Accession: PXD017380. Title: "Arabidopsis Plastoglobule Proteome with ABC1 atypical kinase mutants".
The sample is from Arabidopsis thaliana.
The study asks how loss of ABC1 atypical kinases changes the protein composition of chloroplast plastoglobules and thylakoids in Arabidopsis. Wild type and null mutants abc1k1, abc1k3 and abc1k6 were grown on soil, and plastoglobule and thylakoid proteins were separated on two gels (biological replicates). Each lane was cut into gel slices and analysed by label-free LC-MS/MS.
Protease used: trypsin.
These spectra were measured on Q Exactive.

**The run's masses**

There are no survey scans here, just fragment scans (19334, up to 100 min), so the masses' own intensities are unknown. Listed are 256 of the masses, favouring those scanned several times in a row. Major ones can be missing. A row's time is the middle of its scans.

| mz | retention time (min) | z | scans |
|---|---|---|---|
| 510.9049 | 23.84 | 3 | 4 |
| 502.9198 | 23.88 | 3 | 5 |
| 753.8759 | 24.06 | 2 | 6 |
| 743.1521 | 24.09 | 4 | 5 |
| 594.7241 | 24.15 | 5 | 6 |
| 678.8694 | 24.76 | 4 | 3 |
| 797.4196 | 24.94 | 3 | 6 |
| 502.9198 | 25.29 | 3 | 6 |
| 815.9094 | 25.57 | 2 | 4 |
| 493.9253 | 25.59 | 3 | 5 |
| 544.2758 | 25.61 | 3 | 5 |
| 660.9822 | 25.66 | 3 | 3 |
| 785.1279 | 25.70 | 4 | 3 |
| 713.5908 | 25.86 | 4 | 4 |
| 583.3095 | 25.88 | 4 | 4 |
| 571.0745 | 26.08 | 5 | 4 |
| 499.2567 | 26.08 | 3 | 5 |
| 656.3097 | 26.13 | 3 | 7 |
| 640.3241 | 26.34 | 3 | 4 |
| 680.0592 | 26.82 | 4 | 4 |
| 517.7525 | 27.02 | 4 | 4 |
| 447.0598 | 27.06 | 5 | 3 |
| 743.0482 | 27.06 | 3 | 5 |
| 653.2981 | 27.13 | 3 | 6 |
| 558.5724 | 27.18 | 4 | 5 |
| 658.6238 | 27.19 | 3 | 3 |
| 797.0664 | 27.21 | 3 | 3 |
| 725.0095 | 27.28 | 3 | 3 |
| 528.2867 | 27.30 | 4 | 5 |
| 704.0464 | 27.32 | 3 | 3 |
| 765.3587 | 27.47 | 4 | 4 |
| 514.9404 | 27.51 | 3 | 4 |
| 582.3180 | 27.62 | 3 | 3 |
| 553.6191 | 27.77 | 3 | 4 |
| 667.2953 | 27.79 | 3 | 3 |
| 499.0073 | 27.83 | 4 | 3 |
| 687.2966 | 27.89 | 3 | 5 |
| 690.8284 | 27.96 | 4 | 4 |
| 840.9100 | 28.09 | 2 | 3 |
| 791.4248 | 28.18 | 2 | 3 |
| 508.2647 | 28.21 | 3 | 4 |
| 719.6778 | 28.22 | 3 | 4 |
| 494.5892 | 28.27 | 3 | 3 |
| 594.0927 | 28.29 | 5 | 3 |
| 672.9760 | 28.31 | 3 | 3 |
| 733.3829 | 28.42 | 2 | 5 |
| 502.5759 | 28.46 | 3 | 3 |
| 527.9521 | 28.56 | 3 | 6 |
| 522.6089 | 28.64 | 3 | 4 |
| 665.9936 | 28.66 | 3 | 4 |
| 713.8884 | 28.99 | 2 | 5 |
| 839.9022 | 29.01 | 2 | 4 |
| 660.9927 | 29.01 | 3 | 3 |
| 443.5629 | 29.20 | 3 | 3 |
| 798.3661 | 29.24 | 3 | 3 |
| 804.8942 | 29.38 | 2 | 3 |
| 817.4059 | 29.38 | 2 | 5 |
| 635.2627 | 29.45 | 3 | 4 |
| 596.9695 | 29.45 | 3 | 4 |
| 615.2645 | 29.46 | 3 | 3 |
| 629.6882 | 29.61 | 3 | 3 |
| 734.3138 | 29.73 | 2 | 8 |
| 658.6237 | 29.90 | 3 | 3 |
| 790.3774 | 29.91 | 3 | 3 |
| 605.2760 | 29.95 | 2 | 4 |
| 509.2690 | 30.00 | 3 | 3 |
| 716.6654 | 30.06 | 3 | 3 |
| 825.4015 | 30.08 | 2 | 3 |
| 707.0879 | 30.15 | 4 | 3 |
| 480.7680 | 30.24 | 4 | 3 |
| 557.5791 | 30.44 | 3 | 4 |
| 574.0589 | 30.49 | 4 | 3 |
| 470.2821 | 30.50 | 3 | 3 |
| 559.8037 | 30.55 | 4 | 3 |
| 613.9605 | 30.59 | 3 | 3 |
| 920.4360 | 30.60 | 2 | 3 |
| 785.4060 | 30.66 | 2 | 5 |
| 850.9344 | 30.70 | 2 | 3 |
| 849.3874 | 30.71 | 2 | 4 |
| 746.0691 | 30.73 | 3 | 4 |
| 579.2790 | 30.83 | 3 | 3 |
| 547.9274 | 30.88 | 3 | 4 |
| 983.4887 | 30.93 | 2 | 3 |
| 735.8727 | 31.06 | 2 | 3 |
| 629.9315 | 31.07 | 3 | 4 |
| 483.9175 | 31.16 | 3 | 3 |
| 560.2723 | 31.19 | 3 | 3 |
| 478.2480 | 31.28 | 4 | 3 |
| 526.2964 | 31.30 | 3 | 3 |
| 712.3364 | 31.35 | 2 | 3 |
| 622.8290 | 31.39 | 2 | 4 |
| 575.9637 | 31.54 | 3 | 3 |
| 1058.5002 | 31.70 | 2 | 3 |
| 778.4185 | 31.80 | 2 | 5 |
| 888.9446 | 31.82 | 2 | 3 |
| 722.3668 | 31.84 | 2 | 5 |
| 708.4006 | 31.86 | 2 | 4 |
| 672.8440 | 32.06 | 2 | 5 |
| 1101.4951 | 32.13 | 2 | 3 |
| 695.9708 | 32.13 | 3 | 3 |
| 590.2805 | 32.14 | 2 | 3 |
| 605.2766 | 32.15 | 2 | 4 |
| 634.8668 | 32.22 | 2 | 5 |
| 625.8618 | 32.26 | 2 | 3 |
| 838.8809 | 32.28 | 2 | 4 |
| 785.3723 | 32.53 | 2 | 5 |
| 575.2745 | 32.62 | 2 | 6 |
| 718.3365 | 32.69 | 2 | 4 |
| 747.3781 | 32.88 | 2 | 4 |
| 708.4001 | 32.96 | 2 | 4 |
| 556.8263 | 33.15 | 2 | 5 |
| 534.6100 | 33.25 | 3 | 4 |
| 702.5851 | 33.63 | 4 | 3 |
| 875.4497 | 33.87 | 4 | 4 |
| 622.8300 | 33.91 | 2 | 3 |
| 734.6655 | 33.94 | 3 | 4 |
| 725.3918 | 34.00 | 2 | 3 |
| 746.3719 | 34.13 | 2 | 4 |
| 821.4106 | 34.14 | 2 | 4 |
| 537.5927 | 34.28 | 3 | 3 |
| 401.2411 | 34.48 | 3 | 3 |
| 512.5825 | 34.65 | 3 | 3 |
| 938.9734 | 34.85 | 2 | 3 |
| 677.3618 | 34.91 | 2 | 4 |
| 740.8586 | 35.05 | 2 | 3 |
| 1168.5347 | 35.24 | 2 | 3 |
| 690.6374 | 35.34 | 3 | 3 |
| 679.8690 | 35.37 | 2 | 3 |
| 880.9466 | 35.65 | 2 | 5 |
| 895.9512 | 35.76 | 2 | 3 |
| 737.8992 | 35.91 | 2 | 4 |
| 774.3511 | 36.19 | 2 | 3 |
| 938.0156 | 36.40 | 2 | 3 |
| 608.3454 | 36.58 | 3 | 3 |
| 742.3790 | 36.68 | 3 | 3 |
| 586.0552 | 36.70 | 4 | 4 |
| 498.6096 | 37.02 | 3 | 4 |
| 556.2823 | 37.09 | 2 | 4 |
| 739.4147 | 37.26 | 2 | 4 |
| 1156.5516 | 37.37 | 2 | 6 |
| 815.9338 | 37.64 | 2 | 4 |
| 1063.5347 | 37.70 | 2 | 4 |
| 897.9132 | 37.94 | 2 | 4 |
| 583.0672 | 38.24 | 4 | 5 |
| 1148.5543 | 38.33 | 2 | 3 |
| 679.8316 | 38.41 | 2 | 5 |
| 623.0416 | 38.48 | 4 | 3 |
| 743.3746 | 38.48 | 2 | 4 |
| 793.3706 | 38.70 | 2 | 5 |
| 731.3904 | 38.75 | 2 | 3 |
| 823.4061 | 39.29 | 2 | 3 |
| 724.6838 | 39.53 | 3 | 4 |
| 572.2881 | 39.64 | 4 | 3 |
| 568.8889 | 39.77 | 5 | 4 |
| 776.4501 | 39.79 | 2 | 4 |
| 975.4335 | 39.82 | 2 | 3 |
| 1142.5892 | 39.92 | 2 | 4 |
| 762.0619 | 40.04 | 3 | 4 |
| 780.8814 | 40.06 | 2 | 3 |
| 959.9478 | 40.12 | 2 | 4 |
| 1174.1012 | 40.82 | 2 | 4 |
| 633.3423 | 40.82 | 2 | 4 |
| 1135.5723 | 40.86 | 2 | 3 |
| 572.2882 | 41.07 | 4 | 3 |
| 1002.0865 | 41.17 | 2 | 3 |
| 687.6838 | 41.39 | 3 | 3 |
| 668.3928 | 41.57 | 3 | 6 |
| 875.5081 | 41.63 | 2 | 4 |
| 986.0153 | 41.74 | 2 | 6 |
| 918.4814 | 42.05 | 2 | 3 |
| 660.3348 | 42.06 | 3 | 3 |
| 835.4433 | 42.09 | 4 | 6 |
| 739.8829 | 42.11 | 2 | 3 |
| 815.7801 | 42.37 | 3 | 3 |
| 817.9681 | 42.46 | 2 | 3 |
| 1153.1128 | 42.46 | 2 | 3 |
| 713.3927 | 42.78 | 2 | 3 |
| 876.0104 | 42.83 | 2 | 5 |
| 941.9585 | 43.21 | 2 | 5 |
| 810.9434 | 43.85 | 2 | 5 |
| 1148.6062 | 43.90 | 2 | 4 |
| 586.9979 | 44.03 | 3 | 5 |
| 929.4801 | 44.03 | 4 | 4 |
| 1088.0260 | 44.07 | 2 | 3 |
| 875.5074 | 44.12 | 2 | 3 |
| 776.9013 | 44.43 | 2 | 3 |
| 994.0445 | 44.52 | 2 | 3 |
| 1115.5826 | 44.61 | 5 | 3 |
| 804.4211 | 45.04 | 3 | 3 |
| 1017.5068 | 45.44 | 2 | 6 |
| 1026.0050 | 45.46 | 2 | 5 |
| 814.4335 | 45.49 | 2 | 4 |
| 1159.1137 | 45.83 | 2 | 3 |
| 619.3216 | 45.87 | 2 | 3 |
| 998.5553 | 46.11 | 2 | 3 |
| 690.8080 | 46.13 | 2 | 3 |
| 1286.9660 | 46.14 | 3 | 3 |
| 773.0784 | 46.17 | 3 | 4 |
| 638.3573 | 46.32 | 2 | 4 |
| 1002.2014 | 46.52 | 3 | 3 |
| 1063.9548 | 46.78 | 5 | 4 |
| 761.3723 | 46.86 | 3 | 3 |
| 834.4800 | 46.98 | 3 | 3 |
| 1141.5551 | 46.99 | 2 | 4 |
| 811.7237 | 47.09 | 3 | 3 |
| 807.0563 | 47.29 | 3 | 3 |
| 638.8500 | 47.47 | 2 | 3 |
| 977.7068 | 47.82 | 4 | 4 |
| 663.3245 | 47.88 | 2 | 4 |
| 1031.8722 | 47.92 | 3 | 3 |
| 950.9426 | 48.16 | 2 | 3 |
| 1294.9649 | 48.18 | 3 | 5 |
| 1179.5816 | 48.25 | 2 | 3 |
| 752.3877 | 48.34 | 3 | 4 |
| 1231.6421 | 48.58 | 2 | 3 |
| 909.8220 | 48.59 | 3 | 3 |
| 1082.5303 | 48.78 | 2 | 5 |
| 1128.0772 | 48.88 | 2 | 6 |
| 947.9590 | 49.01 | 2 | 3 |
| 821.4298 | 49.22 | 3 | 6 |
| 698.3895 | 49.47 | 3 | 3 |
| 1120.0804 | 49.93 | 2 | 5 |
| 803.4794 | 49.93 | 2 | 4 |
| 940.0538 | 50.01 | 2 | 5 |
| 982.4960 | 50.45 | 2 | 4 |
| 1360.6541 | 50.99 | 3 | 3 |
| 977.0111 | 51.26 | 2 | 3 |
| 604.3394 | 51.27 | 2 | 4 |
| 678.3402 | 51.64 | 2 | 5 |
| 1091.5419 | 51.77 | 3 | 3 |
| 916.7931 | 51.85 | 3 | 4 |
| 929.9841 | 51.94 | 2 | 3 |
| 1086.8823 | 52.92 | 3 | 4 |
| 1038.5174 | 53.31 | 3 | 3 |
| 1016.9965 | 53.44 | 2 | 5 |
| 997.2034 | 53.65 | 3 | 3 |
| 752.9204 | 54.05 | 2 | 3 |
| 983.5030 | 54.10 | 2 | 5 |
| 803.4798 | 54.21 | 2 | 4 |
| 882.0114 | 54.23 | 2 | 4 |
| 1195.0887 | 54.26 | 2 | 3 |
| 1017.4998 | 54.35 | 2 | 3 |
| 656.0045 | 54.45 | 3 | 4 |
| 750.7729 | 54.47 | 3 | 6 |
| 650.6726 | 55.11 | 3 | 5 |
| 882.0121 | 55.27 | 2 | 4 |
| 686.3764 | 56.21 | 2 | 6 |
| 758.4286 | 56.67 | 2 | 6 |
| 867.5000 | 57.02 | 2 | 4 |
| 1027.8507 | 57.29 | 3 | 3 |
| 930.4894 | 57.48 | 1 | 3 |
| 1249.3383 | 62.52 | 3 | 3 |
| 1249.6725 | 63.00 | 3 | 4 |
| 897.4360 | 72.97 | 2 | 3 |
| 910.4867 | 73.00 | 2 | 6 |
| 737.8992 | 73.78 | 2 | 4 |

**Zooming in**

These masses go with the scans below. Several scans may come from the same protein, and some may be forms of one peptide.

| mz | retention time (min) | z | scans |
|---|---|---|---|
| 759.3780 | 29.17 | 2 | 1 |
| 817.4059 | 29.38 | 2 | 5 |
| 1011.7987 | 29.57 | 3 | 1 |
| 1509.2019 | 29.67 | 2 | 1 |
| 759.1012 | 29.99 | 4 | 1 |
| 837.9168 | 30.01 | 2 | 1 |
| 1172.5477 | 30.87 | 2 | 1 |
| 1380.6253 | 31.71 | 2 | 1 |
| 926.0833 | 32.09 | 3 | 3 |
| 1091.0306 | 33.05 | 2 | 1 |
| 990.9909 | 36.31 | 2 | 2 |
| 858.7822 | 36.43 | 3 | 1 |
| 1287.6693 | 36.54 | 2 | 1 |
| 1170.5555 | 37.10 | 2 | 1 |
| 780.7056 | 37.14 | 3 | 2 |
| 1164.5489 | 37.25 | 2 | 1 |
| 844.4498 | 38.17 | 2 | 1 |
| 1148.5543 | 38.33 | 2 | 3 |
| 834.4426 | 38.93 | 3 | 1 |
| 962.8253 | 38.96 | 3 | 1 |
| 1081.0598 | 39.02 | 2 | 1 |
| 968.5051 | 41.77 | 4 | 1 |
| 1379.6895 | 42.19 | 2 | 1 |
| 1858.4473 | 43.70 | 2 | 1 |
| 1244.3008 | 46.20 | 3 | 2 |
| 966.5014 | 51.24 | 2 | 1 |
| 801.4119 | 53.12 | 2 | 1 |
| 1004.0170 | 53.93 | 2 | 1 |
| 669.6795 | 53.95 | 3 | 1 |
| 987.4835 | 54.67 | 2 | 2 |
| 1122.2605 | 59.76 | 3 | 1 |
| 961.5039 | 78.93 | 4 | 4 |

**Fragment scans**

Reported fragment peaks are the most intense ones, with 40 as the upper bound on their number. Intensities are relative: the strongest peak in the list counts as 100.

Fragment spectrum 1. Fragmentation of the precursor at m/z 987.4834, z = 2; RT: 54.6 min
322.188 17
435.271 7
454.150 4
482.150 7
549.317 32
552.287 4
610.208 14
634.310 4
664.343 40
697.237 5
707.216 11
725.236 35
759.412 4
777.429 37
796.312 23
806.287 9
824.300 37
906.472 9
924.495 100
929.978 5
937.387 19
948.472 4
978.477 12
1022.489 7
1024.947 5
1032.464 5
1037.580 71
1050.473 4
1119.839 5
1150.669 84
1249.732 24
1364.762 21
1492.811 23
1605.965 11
Putative IDs:
  DVNEQDVLLFIDNIFR plus an aluminium ion in place of three protons (+23.958 Da), site not determined: very likely, 90%
Fragment annotation:
322.19: y2
435.27: y3
454.15: a4
482.15: b4
549.32: y4
610.21: b5
664.34: y5
697.24: a6
707.22: b6-18
725.24: b6
759.41: y6-18
777.43: y6
796.31: a7
806.29: b7-18
824.30: b7
924.50: y7
937.39: b8
978.48: precursor-18^2+
1032.46: b9-18
1037.58: y8
1050.47: b9
1150.67: y9
1249.73: y10
1364.76: y11
1492.81: y12

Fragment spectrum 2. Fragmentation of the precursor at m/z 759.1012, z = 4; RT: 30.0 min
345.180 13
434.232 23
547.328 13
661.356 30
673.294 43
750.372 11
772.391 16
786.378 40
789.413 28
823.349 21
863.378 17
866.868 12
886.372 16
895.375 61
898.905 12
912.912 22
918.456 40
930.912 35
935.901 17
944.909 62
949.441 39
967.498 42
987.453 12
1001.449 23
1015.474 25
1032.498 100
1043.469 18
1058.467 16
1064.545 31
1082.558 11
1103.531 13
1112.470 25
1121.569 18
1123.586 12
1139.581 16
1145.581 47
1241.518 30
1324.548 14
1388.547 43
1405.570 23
Putative IDs:
  TREGNDLYM(diox)EM(ox)KESGVINEQNLAESK: toss-up, 45%
  TREGNDLYM(diox)EM(ox)KESGVINEQNIAESK: toss-up, 45%
Leucine and isoleucine cannot be told apart here.
Fragment annotation, assuming the first:
345.18: y3-18
434.23: y4
661.36: y6
673.29: b6
750.37: y14-18^2+
772.39: y7-17
786.38: b7
789.41: y7
823.35: b13^2+
866.87: b14^2+
886.37: b15-18^2+
895.38: b15^2+
918.46: y8
935.90: b16-18^2+
944.91: b16^2+
949.44: b8
1001.45: b17^2+
1015.47: y9-17
1032.50: y9
1058.47: b18^2+
1112.47: b9
1145.58: y10
1241.52: b10
1324.55: b11-64
1388.55: b11

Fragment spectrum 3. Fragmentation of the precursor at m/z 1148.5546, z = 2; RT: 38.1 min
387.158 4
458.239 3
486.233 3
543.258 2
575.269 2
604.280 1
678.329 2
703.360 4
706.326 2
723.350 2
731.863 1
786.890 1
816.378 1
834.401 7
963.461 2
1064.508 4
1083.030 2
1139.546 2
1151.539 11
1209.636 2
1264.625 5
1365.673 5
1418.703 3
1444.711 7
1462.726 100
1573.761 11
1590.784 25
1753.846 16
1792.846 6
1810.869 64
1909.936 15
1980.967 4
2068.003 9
Putative IDs:
  MPSAVGYQPTLSTEMGTLQER: near certain, 99%
Fragment annotation:
486.23: b5
543.26: b6
678.33: a7
706.33: b7
723.35: y13-17^2+
731.86: y13^2+
786.89: y14-18^2+
816.38: b8-18
963.46: y8
1064.51: y9
1083.03: y20^2+
1139.55: precursor-18^2+
1151.54: y10
1264.63: y11
1365.67: y12
1444.71: y13-18
1462.73: y13
1573.76: y14-17
1590.78: y14
1753.85: y15
1792.85: y16-18
1810.87: y16
1909.94: y17
1980.97: y18
2068.00: y19

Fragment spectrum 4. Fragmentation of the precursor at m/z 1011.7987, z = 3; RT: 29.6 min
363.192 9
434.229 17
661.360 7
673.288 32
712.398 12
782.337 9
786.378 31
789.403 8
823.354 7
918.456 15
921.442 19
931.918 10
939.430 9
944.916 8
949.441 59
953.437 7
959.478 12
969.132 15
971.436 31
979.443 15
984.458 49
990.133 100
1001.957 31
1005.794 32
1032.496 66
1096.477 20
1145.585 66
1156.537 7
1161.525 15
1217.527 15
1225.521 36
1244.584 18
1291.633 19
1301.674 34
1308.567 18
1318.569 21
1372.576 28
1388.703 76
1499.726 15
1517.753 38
Putative IDs:
  TREGNDLYM(ox)EM(diox)KESGVINEQNLAESK: long shot, 30%
  TREGNDLYM(ox)EM(diox)KESGVINEQNIAESK: long shot, 30%
  none of these: toss-up, 40%
Leucine and isoleucine cannot be told apart here.
Fragment annotation, assuming the first:
363.19: y3
434.23: y4
661.36: y6
673.29: b6
786.38: b7
789.40: y7
823.35: b13^2+
918.46: y8
921.44: a8
944.92: b16^2+
949.44: b8
1005.79: precursor-18^3+
1032.50: y9
1096.48: b9
1145.59: y10
1161.53: b10-64
1225.52: b10
1301.67: y12
1388.70: y13
1499.73: y14-18
1517.75: y14

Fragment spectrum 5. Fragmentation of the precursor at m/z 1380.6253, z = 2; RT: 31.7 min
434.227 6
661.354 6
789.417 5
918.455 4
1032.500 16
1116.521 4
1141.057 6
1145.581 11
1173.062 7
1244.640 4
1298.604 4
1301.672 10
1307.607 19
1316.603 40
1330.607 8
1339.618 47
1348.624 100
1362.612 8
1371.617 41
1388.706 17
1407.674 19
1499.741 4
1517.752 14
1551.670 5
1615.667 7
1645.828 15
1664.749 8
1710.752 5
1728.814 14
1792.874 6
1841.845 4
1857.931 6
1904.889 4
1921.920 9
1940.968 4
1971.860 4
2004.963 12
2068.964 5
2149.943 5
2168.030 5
Putative IDs:
  EGNDLYM(ox)EM(ox)KESGVINEQNLAESK: toss-up, 50%
  EGNDLYM(ox)EM(ox)KESGVINEQNIAESK: toss-up, 50%
Leucine and isoleucine cannot be told apart here.
Fragment annotation, assuming the first:
434.23: y4
661.35: y6
789.42: y7
918.46: y8
1032.50: y9
1116.52: y19^2+
1141.06: y20-64^2+
1145.58: y10
1173.06: y20^2+
1244.64: y11
1301.67: y12
1307.61: y23-17^2+
1348.62: precursor-64^2+
1371.62: precursor-18^2+
1388.71: y13
1499.74: y14-18
1517.75: y14
1551.67: b14-64
1615.67: b14
1645.83: y15
1664.75: b15-64
1710.75: b15-18
1792.87: y16
1857.93: y17-64
1904.89: y17-17
1921.92: y17
1971.86: b17
2004.96: y18-64
2068.96: y18
2149.94: b19-64
2168.03: y19-64

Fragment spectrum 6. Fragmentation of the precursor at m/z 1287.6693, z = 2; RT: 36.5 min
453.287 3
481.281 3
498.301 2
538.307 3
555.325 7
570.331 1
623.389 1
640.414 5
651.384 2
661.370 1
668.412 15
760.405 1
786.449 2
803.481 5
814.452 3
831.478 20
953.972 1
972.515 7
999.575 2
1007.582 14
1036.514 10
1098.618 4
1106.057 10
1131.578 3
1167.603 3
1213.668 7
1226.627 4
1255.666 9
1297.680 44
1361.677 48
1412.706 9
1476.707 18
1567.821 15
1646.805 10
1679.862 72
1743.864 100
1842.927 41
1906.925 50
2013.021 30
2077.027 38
Putative IDs:
  GLAAK(cam)GIYPAVDPLDSTSTM(ox)LQPR: toss-up, 40%
  none of these: toss-up, 60%
Fragment annotation:
481.28: b5-17
498.30: b5
538.31: b6-17
555.33: b6
640.41: a7
651.38: b7-17
668.41: b7
803.48: a8
814.45: b8-17
831.48: b8
953.97: y17^2+
972.52: y9-64
999.58: b10
1036.51: y9
1098.62: b11
1131.58: y20^2+
1213.67: b12
1255.67: precursor-64^2+
1297.68: y12-64
1361.68: y12
1412.71: y13-64
1476.71: y13
1646.81: y15
1679.86: y16-64
1743.86: y16
1842.93: y17-64
1906.93: y17
2077.03: y19

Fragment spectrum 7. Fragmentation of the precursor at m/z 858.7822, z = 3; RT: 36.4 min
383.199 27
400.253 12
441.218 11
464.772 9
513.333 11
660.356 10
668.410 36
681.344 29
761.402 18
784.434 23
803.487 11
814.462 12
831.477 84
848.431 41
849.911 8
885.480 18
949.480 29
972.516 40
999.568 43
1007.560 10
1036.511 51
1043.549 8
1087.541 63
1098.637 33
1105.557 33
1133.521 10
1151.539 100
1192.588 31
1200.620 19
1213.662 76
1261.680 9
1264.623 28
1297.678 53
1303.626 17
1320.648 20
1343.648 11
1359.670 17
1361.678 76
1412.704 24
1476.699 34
Putative IDs:
  GLAAK(cam)GIYPAVDPLDSTSTM(ox)LQPR: toss-up, 60%
  (cam)-GLAAKGIYPAVDPLDSTSTM(ox)LQPR: long shot, 10%
  none of these: long shot, 30%
The site of the modification is ambiguous.
Fragment annotation, assuming the first:
464.77: b9^2+
660.36: y5
668.41: b7
681.34: y12^2+
761.40: y6
784.43: y7-64
831.48: b8
848.43: y7
885.48: y8-64
949.48: y8
972.52: y9-64
999.57: b10
1036.51: y9
1087.54: y10-64
1098.64: b11
1133.52: y10-18
1151.54: y10
1200.62: b23^2+
1213.66: b12
1264.62: y11
1297.68: y12-64
1361.68: y12
1412.70: y13-64
1476.70: y13

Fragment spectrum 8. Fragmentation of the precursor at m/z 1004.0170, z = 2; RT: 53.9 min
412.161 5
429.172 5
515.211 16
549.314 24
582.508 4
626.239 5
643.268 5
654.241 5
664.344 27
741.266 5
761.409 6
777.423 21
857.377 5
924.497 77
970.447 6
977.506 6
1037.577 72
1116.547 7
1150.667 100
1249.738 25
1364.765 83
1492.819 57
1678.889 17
Relative to scan 1, this peptide measures about 33.07 Da heavier. Shared peaks include that scan's y5, y6, y7, y8, y9, y10, y11 and y12. Shifted by that mass: that scan's b4 to 515.21, b5 to 643.27, b7 to 857.38, b8 to 970.45.
Putative IDs:
  DVNE(cam)QDVLLFIDNIFR: likely, 65%
  (cam)-DVNEQDVLLFIDNIFR: long shot, 5%
  none of these: long shot, 30%
The site of the modification is ambiguous.
Fragment annotation, assuming the first:
429.17: int(NE(cam)Q)
515.21: b4
549.31: y4
626.24: b5-17
643.27: b5
664.34: y5
741.27: b6-17
777.42: y6
857.38: b7
924.50: y7
970.45: b8
1037.58: y8
1150.67: y9
1249.74: y10
1364.77: y11
1492.82: y12
1678.89: y13

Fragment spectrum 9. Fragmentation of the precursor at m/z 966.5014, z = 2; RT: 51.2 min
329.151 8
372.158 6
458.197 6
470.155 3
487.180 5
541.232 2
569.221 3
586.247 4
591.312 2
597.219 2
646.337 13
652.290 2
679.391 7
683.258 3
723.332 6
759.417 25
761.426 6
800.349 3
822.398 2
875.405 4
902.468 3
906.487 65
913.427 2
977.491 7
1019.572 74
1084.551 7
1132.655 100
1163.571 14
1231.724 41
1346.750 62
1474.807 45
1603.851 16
Putative IDs:
  DVNEQDVLLFID(-h2o)NIFR: very likely, 85%
  none of these: long shot, 15%
Fragment annotation:
329.15: b3
458.20: b4
487.18: int(NEQD)
569.22: b5-17
586.25: b5
646.34: y5
683.26: b6-18
759.42: y6
800.35: b7
906.49: y7
913.43: b8
1019.57: y8
1132.66: y9
1231.72: y10
1346.75: y11
1474.81: y12
1603.85: y13

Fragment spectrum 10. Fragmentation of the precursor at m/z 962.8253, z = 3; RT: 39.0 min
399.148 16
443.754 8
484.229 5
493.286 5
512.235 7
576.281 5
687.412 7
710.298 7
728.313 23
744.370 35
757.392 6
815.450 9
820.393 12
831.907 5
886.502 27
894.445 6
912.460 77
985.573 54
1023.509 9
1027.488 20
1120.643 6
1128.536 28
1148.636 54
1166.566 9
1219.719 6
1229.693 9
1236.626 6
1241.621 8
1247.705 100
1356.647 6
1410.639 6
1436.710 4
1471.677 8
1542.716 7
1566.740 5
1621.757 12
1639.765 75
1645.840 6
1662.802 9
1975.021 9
Putative IDs:
  KGSITSIQAVYVPADDLTDPAPATTFAH: near certain, 99%
Fragment annotation:
443.75: b9^2+
493.29: b10^2+
512.24: int(PADDL)
576.28: y5
687.41: b7
744.37: y7
820.39: y16^2+
886.50: b9
894.45: y9-18
912.46: y9
985.57: b10
1027.49: y10
1120.64: a11
1128.54: y11
1148.64: b11
1229.69: b12-18
1241.62: y12
1247.71: b12
1356.65: y13
1471.68: y14
1542.72: y15
1621.76: y16-18
1639.77: y16
1645.84: b16
1975.02: b19

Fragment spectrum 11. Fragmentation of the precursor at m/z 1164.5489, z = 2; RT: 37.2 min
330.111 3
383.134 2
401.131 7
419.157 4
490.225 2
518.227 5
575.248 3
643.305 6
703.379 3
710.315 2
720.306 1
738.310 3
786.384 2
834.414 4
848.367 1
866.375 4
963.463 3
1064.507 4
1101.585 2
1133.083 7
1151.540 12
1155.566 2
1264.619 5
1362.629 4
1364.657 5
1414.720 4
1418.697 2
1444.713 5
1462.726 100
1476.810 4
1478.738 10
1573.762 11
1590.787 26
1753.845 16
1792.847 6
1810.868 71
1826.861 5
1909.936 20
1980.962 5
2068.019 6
Against scan 3, the neutral mass is about 31.99 Da heavier. The peaks in common include that scan's y11, y13, y14, y15, y16, y17, y18 and y19. Shifted by that mass: that scan's b5 to 518.23, b6 to 575.25, b7 to 738.31.
Putative IDs:
  M(diox)PSAVGYQPTLSTEMGTLQER: very likely, 85%
  none of these: long shot, 15%
Fragment annotation:
330.11: b3-18
419.16: b4
518.23: b5
575.25: b6
703.38: y6
710.32: a7
720.31: b7-18
738.31: b7
834.41: y7
848.37: b8-18
866.38: b8
963.46: y8
1064.51: y9
1151.54: y10
1264.62: y11
1444.71: y13-18
1462.73: y13
1573.76: y14-17
1590.79: y14
1753.85: y15
1792.85: y16-18
1810.87: y16
1909.94: y17
1980.96: y18
2068.02: y19

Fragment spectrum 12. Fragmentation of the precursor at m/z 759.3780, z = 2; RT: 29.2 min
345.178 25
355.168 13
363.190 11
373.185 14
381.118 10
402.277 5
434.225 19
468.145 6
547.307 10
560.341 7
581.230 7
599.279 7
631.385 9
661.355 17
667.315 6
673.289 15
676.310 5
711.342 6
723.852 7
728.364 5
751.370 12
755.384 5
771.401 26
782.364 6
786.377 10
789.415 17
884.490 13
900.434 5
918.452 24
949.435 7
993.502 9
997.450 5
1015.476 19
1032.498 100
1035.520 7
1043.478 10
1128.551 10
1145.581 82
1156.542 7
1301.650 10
Putative IDs:
  ESGVINEQNLAESK: toss-up, 50%
  ESGVINEQNIAESK: toss-up, 50%
Leucine and isoleucine cannot be told apart here.
Fragment annotation, assuming the first:
345.18: y3-18
363.19: y3
434.23: y4
547.31: y5
661.36: y6
711.34: b7-18
771.40: y7-18
789.42: y7
900.43: y8-18
918.45: y8
1015.48: y9-17
1032.50: y9
1128.55: y10-17
1145.58: y10
1301.65: y12

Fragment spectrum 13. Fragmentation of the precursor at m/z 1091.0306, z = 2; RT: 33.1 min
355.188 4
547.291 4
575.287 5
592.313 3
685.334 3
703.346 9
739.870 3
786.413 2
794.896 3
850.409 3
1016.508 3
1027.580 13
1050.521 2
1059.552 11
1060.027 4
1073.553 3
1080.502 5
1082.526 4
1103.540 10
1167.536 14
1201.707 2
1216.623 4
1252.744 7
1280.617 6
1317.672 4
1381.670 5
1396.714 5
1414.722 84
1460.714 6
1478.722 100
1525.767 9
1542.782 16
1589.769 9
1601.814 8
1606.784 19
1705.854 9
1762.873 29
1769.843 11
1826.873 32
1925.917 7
Putative IDs:
  PSAVGYQPTLSTEM(ox)GTLQER: near certain, 99%
Fragment annotation:
547.29: a6
575.29: b6
685.33: b7-18
703.35: b7
739.87: y13^2+
786.41: y7-64
794.90: y14-18^2+
850.41: y7
1016.51: y9-64
1080.50: y9
1082.53: precursor-17^2+
1103.54: y10-64
1167.54: y10
1216.62: y11-64
1280.62: y11
1317.67: y12-64
1381.67: y12
1414.72: y13-64
1460.71: y13-18
1478.72: y13
1542.78: y14-64
1589.77: y14-17
1606.78: y14
1705.85: y15-64
1762.87: y16-64
1769.84: y15
1826.87: y16
1925.92: y17

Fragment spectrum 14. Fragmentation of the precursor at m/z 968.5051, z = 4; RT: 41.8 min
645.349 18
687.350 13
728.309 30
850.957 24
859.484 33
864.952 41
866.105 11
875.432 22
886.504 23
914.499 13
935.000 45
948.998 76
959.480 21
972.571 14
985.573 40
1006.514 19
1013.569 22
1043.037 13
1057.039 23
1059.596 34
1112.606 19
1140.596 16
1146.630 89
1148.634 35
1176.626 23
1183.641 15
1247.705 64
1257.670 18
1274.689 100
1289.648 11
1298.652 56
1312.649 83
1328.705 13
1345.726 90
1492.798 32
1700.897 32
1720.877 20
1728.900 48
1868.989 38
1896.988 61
Putative IDs:
  KGSITSIQAVYVPADDLTDPAPATT(fo)FAHLDATTVLSR: long shot, 15%
  KGSITSIQAVYVPADDLTDPAPAT(fo)TFAHLDATTVLSR: long shot, 15%
  none of these: likely, 70%
The site of the modification is ambiguous.
Fragment annotation, assuming the first:
864.95: y16^2+
875.43: y25^3+
886.50: b9
949.00: y18^2+
985.57: b10
1006.51: y19^2+
1057.04: y20^2+
1112.61: y10
1148.63: b11
1183.64: y11
1247.71: b12
1312.65: y25^2+
1728.90: y16
1896.99: y18

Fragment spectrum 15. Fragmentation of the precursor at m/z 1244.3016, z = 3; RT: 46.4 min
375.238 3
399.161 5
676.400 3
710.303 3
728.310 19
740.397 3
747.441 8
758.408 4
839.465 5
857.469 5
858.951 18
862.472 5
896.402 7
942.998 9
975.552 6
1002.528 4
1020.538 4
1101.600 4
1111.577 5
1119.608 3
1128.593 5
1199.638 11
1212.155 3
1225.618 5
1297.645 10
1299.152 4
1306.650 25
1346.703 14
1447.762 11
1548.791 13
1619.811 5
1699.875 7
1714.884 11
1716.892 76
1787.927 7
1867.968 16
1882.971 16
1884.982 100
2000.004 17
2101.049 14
Putative IDs:
  GSITSIQAVYVPADDLTDPAPATTFAH(ox)LDATTVLSR: very likely, 90%
Fragment annotation:
375.24: y3
676.40: y6
740.40: b8-18
747.44: y7
758.41: b8
839.47: b9-18
857.47: b9
858.95: y16^2+
862.47: y8
943.00: y18^2+
975.55: y9
1002.53: b10-18
1020.54: b10
1101.60: b11-18
1111.58: y10-17
1119.61: b11
1128.59: y10
1199.64: y11
1297.65: y25-18^2+
1306.65: y25^2+
1346.70: y12
1447.76: y13
1548.79: y14
1619.81: y15
1699.88: y16-17
1714.88: b17-17
1716.89: y16
1787.93: y17
1867.97: y18-17
1884.98: y18
2000.00: y19
2101.05: y20

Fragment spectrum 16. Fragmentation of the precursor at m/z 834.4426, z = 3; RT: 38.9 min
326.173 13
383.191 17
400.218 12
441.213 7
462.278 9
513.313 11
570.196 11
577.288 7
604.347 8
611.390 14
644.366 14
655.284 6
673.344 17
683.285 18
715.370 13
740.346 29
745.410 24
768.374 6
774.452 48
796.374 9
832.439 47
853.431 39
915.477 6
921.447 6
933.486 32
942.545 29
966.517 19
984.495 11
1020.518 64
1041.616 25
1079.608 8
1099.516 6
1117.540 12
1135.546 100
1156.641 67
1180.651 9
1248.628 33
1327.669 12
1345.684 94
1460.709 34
Putative IDs:
  GLAAKGIYPAVDPLDSTSTMLQPR: near certain, 99%
Fragment annotation:
326.17: int(DPL)
383.19: int(PAVD)
513.31: y4
611.39: b7
673.34: y12^2+
745.41: y6
774.45: b8
832.44: y7
915.48: y8-18
933.49: y8
942.55: b10
1020.52: y9
1041.62: b11
1117.54: y10-18
1135.55: y10
1156.64: b12
1248.63: y11
1327.67: y12-18
1345.68: y12
1460.71: y13

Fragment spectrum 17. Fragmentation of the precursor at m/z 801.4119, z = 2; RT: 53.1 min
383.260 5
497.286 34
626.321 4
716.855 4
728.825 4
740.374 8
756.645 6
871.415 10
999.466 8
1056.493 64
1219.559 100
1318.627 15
Putative IDs:
  VALVYGQMNEPPGAR: near certain, 99%
Fragment annotation:
497.29: y5
626.32: y6
740.37: y7
871.42: y8
999.47: y9
1056.49: y10
1219.56: y11
1318.63: y12

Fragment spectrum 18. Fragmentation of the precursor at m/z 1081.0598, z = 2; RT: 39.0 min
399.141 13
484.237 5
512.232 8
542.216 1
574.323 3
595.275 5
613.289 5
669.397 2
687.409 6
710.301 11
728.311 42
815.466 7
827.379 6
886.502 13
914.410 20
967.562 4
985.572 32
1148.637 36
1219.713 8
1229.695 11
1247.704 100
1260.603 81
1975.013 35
Relative to scan 10, the neutral mass is about 725.35 Da lighter. The peaks in common include that scan's b7, b9, b10, b11, b12 and b19. Shifted by that mass: scan 10's y16 to 914.41 (y9 here).
Putative IDs:
  KGSITSIQAVYVPADDLTDPA: very likely, 90%
Fragment annotation:
574.32: b6
613.29: y6-18
669.40: b7-18
687.41: b7
728.31: y7-18
815.47: b8
886.50: b9
914.41: y9
967.56: b10-18
985.57: b10
1148.64: b11
1219.71: a12
1229.70: b12-18
1247.70: b12
1975.01: b19

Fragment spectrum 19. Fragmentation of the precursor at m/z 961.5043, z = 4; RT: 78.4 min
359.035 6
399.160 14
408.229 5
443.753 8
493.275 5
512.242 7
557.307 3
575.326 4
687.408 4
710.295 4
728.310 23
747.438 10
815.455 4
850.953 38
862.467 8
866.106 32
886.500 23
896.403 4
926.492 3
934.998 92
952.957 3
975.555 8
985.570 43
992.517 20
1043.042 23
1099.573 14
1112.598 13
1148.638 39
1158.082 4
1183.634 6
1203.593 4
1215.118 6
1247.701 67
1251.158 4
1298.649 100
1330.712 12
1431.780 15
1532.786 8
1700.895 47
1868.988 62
Compared with scan 10, the neutral mass is about 956.53 Da heavier. Recurring here: that scan's b7, b9, b9^2+, b10, b11 and b12. Moved by the same mass, divided by the ion's charge: scan 10's y5 to 1532.79 (y14 here), y7 to 1700.90 (y16 here), y9 to 1868.99 (y18 here), y16^2+ to 1298.65 (y25^2+ here).
Putative IDs:
  KGSITSIQAVYVPADDLTDPAPATTFAHLDATTVLSR: near certain, 99%
Fragment annotation:
408.23: b8^2+
443.75: b9^2+
687.41: b7
747.44: y7
815.46: b8
850.95: y16^2+
862.47: y8
866.11: y25^3+
886.50: b9
926.49: y18-17^2+
935.00: y18^2+
975.56: y9
985.57: b10
992.52: y19^2+
1043.04: y20^2+
1099.57: y21^2+
1112.60: y10
1148.64: b11
1183.63: y11
1247.70: b12
1298.65: y25^2+
1330.71: y12
1431.78: y13
1532.79: y14
1700.90: y16
1868.99: y18

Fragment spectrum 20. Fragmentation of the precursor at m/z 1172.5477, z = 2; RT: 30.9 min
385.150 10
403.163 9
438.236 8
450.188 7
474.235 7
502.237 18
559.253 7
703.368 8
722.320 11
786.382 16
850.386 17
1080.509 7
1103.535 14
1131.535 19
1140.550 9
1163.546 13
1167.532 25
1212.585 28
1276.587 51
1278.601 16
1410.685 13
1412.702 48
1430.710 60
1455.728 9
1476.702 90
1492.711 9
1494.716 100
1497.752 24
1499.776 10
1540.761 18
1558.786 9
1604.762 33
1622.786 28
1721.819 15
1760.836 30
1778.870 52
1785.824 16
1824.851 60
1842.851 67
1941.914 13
Putative IDs:
  M(ox)PSAVGYQPTLSTEM(diox)GTLQER: long shot, 35%
  none of these: likely, 65%
Fragment annotation:
385.15: b4-18
403.16: b4
438.24: b5-64
474.24: a5
502.24: b5
559.25: b6
703.37: y6
722.32: b7
786.38: b8-64
850.39: b8
1140.55: precursor-64^2+
1163.55: precursor-18^2+
1278.60: y11-18
1476.70: y13-18
1494.72: y13
1604.76: y14-18
1622.79: y14
1785.82: y15
1824.85: y16-18
1842.85: y16
1941.91: y17

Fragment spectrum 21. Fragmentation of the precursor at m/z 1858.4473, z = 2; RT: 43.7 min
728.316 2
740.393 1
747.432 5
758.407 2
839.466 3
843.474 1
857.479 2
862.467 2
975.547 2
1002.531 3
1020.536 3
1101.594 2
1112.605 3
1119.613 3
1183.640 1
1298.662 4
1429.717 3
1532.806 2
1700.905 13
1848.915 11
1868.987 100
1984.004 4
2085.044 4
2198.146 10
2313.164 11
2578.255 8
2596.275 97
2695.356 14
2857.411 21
Putative IDs:
  GSITSIQAVYVPADDLTDPAPATTFAHLDATTVLSR picked at isotope +1: very likely, 90%
Fragment annotation:
740.39: b8-18
747.43: y7
758.41: b8
839.47: b9-18
857.48: b9
862.47: y8
975.55: y9
1002.53: b10-18
1020.54: b10
1101.59: b11-18
1112.61: y10
1119.61: b11
1183.64: y11
1298.66: y25^2+
1429.72: y27^2+
1532.81: y14
1700.91: y16
1848.92: precursor-18^2+
1868.99: y18
1984.00: y19
2085.04: y20
2198.15: y21
2313.16: y22
2578.26: y25-18
2596.28: y25
2695.36: y26

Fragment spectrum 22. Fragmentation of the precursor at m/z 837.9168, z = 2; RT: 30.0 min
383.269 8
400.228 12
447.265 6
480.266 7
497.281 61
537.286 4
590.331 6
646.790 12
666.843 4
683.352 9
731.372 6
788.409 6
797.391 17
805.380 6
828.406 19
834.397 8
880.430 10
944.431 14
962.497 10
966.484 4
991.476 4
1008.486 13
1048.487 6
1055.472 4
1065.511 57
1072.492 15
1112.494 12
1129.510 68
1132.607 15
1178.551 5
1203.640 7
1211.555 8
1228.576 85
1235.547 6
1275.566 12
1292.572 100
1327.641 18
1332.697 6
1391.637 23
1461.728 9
Compared with scan 17, the neutral mass is about 73.01 Da heavier. Shared peaks include that scan's y5. Moved by the same mass: scan 17's y8 to 944.43, y9 to 1072.49, y10 to 1129.51, y11 to 1292.57, y12 to 1391.64.
Putative IDs:
  VALVYGQM(ox)NE(cam)PPGAR: very likely, 90%
Fragment annotation:
383.27: b4
400.23: y4
447.27: int(ALVY)
480.27: y5-17
497.28: y5
646.79: y11^2+
683.35: y6
797.39: y7
880.43: y8-64
944.43: y8
1008.49: y9-64
1055.47: y9-17
1065.51: y10-64
1072.49: y9
1112.49: y10-17
1129.51: y10
1178.55: b10
1228.58: y11-64
1275.57: y11-17
1292.57: y11
1327.64: y12-64
1391.64: y12

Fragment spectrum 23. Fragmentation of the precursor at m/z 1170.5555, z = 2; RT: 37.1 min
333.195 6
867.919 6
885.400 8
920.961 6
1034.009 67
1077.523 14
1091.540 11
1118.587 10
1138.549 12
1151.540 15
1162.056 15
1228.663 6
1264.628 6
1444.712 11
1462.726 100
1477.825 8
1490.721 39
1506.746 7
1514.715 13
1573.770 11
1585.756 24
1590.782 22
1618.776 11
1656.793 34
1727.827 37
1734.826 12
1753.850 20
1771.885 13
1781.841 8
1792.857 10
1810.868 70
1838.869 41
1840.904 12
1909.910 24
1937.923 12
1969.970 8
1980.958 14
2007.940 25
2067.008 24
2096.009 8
Putative IDs:
  M(ox)PS(fo)AVGYQPTLSTEMGTLQER: long shot, 20%
  MP(ox)S(fo)AVGYQPTLSTEMGTLQER: long shot, 15%
  none of these: likely, 65%
The site of the modification is ambiguous.
Fragment annotation, assuming the first:
1138.55: precursor-64^2+
1151.54: y10
1264.63: y11
1444.71: y13-18
1462.73: y13
1573.77: y14-17
1590.78: y14
1753.85: y15
1792.86: y16-18
1810.87: y16
1980.96: y18
2096.01: y19

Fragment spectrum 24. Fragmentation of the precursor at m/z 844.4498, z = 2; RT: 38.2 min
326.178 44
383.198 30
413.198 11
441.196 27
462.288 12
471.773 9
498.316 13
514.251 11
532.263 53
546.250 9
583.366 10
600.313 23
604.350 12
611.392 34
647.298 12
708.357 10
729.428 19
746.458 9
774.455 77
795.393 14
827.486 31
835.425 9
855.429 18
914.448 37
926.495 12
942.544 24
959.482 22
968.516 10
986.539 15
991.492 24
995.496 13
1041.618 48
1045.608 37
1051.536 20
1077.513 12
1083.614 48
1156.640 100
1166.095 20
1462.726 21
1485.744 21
Relative to scan 16, the neutral mass is about 813.42 Da lighter. Shared peaks include scan 16's b7, b8, b10, b11 and b12. Moved by the same mass: scan 16's y12 to 532.26 (y5 here), y13 to 647.30 (y6 here).
Putative IDs:
  GLAAKGIYPAVDPLDST: very likely, 90%
Fragment annotation:
441.20: int(DPLD)
471.77: b10^2+
514.25: y5-18
532.26: y5
611.39: b7
647.30: y6
746.46: a8
774.46: b8
914.45: y9
942.54: b10
1041.62: b11
1077.51: y10
1156.64: b12

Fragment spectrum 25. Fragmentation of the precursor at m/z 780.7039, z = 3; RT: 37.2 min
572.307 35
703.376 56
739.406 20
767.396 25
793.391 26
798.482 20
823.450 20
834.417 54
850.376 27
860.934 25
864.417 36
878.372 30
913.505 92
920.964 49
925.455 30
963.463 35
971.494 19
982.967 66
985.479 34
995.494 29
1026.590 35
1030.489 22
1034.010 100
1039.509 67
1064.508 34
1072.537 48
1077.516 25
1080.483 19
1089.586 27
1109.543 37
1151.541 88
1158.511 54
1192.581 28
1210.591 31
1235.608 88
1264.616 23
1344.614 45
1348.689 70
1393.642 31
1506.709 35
Putative IDs:
  M(ox)PS(fo)AVGYQPTLSTEMGTLQER: long shot, 20%
  M(ox)PSAVGYQPT(fo)LSTEMGTLQER: long shot, 5%
  (fo)-M(ox)PSAVGYQPTLSTEMGTLQER: long shot, 5%
  none of these: likely, 70%
The site of the modification is ambiguous.
Fragment annotation, assuming the first:
703.38: y6
834.42: y7
850.38: a8
878.37: b8
963.46: y8
1039.51: y19-18^2+
1064.51: y9
1151.54: y10
1264.62: y11

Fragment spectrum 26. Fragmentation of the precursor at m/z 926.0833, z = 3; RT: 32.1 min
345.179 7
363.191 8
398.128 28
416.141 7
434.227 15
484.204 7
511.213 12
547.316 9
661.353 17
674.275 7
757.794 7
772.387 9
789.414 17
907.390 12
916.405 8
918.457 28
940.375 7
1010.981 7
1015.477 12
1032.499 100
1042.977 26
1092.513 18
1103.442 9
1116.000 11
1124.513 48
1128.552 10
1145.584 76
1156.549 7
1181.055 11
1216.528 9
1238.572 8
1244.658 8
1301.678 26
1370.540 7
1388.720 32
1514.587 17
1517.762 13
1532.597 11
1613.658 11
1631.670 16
Putative IDs:
  EGNDLYM(diox)EM(ox)KESGVINEQNLAESK: toss-up, 45%
  EGNDLYM(diox)EM(ox)KESGVINEQNIAESK: toss-up, 45%
Leucine and isoleucine cannot be told apart here.
Fragment annotation, assuming the first:
345.18: y3-18
363.19: y3
398.13: b4-18
416.14: b4
434.23: y4
511.21: b5-18
547.32: y5
661.35: y6
674.28: b6-18
757.79: b13-18^2+
772.39: y7-17
789.41: y7
918.46: y8
1010.98: y18-64^2+
1015.48: y9-17
1032.50: y9
1042.98: y18^2+
1092.51: y19-64^2+
1116.00: y19-17^2+
1124.51: y19^2+
1128.55: y10-17
1145.58: y10
1181.06: y20^2+
1238.57: y21^2+
1244.66: y11
1301.68: y12
1370.54: b11-18
1388.72: y13
1514.59: b13-18
1517.76: y14
1532.60: b13
1613.66: b14-18
1631.67: b14

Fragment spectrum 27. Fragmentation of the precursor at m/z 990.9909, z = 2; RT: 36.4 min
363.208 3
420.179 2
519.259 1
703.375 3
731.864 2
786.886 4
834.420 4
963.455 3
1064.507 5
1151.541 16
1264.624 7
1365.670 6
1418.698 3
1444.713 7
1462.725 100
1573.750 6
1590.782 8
Relative to scan 3, this peptide measures about 315.13 Da lighter. Recurring here: that scan's y8, y9, y10, y11, y12, y13, y13^2+ and y14.
Putative IDs:
  AVGYQPTLSTEMGTLQER: near certain, 99%
Fragment annotation:
519.26: b5
703.38: y6
731.86: y13^2+
786.89: y14-18^2+
834.42: y7
963.46: y8
1064.51: y9
1151.54: y10
1264.62: y11
1365.67: y12
1444.71: y13-18
1462.73: y13
1573.75: y14-17
1590.78: y14

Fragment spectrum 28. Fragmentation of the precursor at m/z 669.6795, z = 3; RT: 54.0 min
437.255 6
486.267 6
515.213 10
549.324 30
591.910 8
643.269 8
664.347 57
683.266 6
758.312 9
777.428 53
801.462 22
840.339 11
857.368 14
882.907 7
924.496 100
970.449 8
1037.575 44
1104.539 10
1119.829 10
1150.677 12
Putative IDs:
  DVNE(cam)QDVLLFIDNIFR: toss-up, 40%
  (cam)-DVNEQDVLLFIDNIFR: long shot, 15%
  D(cam)VNEQDVLLFIDNIFR: long shot, 10%
  none of these: long shot, 35%
The site of the modification is ambiguous.
Fragment annotation, assuming the first:
515.21: b4
549.32: y4
643.27: b5
664.35: y5
777.43: y6
840.34: b7-17
857.37: b7
924.50: y7
970.45: b8
1037.58: y8
1150.68: y9

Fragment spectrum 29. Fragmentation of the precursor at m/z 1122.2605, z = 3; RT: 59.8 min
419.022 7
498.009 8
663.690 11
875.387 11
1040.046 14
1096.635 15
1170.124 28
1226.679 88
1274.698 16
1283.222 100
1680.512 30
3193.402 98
Putative IDs:
  DVNEQDVLLFIDNIFRFVQAGSEVSALLGR: toss-up, 60%
  none of these: toss-up, 40%
Fragment annotation:
1040.05: b17^2+
1170.12: y21^2+
1226.68: y22^2+
1274.70: y23-17^2+
1283.22: y23^2+

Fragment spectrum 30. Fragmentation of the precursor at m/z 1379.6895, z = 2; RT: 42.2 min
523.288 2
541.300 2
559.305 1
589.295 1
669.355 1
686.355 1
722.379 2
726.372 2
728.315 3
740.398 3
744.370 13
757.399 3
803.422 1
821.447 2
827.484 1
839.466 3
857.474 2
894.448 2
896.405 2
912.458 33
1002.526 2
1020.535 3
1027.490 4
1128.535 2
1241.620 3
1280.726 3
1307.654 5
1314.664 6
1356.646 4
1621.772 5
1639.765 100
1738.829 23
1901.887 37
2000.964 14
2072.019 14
Against scan 10, the neutral mass is about 128.09 Da lighter. Recurring here: scan 10's y7, y9, y10, y11, y12, y13 and y16. Moved by the same mass: scan 10's b10 to 857.47 (b9 here), b11 to 1020.54 (b10 here).
Putative IDs:
  GSITSIQAVYVPADDLTDPAPATTFAH: near certain, 99%
Fragment annotation:
541.30: b6-18
559.31: b6
589.30: int(PATTFA)
669.36: b7-18
740.40: b8-18
744.37: y7
839.47: b9-18
857.47: b9
894.45: y9-18
912.46: y9
1002.53: b10-18
1020.54: b10
1027.49: y10
1128.54: y11
1241.62: y12
1307.65: y25^2+
1356.65: y13
1639.77: y16
1738.83: y17
1901.89: y18
2000.96: y19
2072.02: y20

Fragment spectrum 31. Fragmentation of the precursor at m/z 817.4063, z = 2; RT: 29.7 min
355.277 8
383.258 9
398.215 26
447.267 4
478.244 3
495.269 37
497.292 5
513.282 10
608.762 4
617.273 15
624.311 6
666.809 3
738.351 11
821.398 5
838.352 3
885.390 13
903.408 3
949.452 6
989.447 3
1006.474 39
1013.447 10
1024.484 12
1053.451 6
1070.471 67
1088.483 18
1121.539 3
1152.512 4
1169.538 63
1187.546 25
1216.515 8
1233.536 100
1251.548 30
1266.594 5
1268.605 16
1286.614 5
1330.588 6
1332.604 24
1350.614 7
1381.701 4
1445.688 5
Putative IDs:
  VALVYGQM(ox)NEPP(ox)GAR: long shot, 35%
  none of these: likely, 65%
Fragment annotation:
398.22: y4-18
513.28: y5
617.27: y11-18^2+
624.31: y6-18
666.81: y12-18^2+
738.35: y7-18
885.39: y8-18
903.41: y8
1013.45: y9-18
1024.48: y10-64
1070.47: y10-18
1088.48: y10
1121.54: b10
1187.55: y11-64
1233.54: y11-18
1251.55: y11
1286.61: y12-64
1332.60: y12-18
1350.61: y12
1445.69: y13-18

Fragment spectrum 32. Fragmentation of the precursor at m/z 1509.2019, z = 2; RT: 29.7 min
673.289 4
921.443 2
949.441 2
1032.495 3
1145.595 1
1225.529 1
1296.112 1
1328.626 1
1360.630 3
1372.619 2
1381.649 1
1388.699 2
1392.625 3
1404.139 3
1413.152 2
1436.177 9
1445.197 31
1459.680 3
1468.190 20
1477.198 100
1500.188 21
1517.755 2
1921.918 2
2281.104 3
Putative IDs:
  TREGNDLYM(ox)EM(ox)KESGVINEQNLAESK: toss-up, 45%
  TREGNDLYM(ox)EM(ox)KESGVINEQNIAESK: toss-up, 45%
Leucine and isoleucine cannot be told apart here.
Fragment annotation, assuming the first:
673.29: b6
921.44: a8
949.44: b8
1032.50: y9
1145.60: y10
1225.53: b10
1388.70: y13
1392.63: b24^2+
1477.20: precursor-64^2+
1500.19: precursor-18^2+
1517.76: y14
1921.92: y17
2281.10: y20-64

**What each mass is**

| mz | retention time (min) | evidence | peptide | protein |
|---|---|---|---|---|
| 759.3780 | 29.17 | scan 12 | ESGVINEQNLAESK (I or L uncertain) | atpB |
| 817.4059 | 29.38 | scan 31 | VALVYGQM(ox)NEPP(ox)GAR (only a guess) | atpB, if the peptide is right |
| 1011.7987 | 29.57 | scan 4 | TREGNDLYM(ox)EM(diox)KESGVINEQNLAESK (only a guess) | atpB, if the peptide is right |
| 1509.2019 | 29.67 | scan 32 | TREGNDLYM(ox)EM(ox)KESGVINEQNLAESK (I or L uncertain) | atpB |
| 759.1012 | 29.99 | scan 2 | TREGNDLYM(diox)EM(ox)KESGVINEQNLAESK (I or L uncertain) | atpB |
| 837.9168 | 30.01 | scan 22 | VALVYGQM(ox)NE(cam)PPGAR | atpB |
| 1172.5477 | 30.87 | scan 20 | M(ox)PSAVGYQPTLSTEM(diox)GTLQER (only a guess) | atpB, if the peptide is right |
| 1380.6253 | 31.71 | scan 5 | EGNDLYM(ox)EM(ox)KESGVINEQNLAESK (I or L uncertain) | atpB |
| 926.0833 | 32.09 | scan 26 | EGNDLYM(diox)EM(ox)KESGVINEQNLAESK (I or L uncertain) | atpB |
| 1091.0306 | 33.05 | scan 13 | PSAVGYQPTLSTEM(ox)GTLQER | atpB |
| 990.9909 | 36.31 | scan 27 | AVGYQPTLSTEMGTLQER | atpB |
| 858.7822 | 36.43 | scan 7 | GLAAK(cam)GIYPAVDPLDSTSTM(ox)LQPR (uncertain) | atpB, if the peptide is right |
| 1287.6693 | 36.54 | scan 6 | GLAAK(cam)GIYPAVDPLDSTSTM(ox)LQPR (only a guess) | atpB, if the peptide is right |
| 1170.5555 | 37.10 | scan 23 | M(ox)PS(fo)AVGYQPTLSTEMGTLQER (only a guess) | atpB, if the peptide is right |
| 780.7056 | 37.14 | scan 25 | M(ox)PS(fo)AVGYQPTLSTEMGTLQER (only a guess) | atpB, if the peptide is right |
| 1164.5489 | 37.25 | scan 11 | M(diox)PSAVGYQPTLSTEMGTLQER | atpB |
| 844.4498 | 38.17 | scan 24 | GLAAKGIYPAVDPLDST | atpB |
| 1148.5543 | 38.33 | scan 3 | MPSAVGYQPTLSTEMGTLQER | atpB |
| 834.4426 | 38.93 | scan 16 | GLAAKGIYPAVDPLDSTSTMLQPR | atpB |
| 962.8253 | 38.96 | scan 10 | KGSITSIQAVYVPADDLTDPAPATTFAH | atpB |
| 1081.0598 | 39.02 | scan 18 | KGSITSIQAVYVPADDLTDPA | atpB |
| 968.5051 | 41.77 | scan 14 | KGSITSIQAVYVPADDLTDPAPATT(fo)FAHLDATTVLSR (only a guess) | atpB, if the peptide is right |
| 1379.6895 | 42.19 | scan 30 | GSITSIQAVYVPADDLTDPAPATTFAH | atpB |
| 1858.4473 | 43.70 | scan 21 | GSITSIQAVYVPADDLTDPAPATTFAHLDATTVLSR picked at isotope +1 | atpB |
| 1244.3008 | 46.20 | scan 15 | GSITSIQAVYVPADDLTDPAPATTFAH(ox)LDATTVLSR | atpB |
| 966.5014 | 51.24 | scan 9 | DVNEQDVLLFID(-h2o)NIFR | atpB |
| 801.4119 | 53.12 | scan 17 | VALVYGQMNEPPGAR | atpB |
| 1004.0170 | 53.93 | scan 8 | DVNE(cam)QDVLLFIDNIFR (uncertain) | atpB, if the peptide is right |
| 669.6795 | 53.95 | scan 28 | DVNE(cam)QDVLLFIDNIFR (only a guess) | atpB, if the peptide is right |
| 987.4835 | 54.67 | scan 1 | DVNEQDVLLFIDNIFR with an aluminium ion in place of three protons (+23.958 Da); the site is not settled | atpB |
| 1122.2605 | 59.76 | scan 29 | DVNEQDVLLFIDNIFRFVQAGSEVSALLGR (uncertain) | atpB, if the peptide is right |
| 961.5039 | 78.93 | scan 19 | KGSITSIQAVYVPADDLTDPAPATTFAHLDATTVLSR | atpB |

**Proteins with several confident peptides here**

- Scans 1, 2, 3, 5, 9, 10, 11, 12, 13, 15, 16, 17, 18, 19, 21, 22, 24, 26, 27, 30 and 32: 15 peptides of ATP synthase subunit beta, chloroplastic (atpB, P19366). These scans cover residues 206-246, 262-277, 292-312 and 318-378 of its 498 residues. Scans 4, 6, 7, 8, 14, 20, 23, 25, 28, 29 and 31 may belong here too.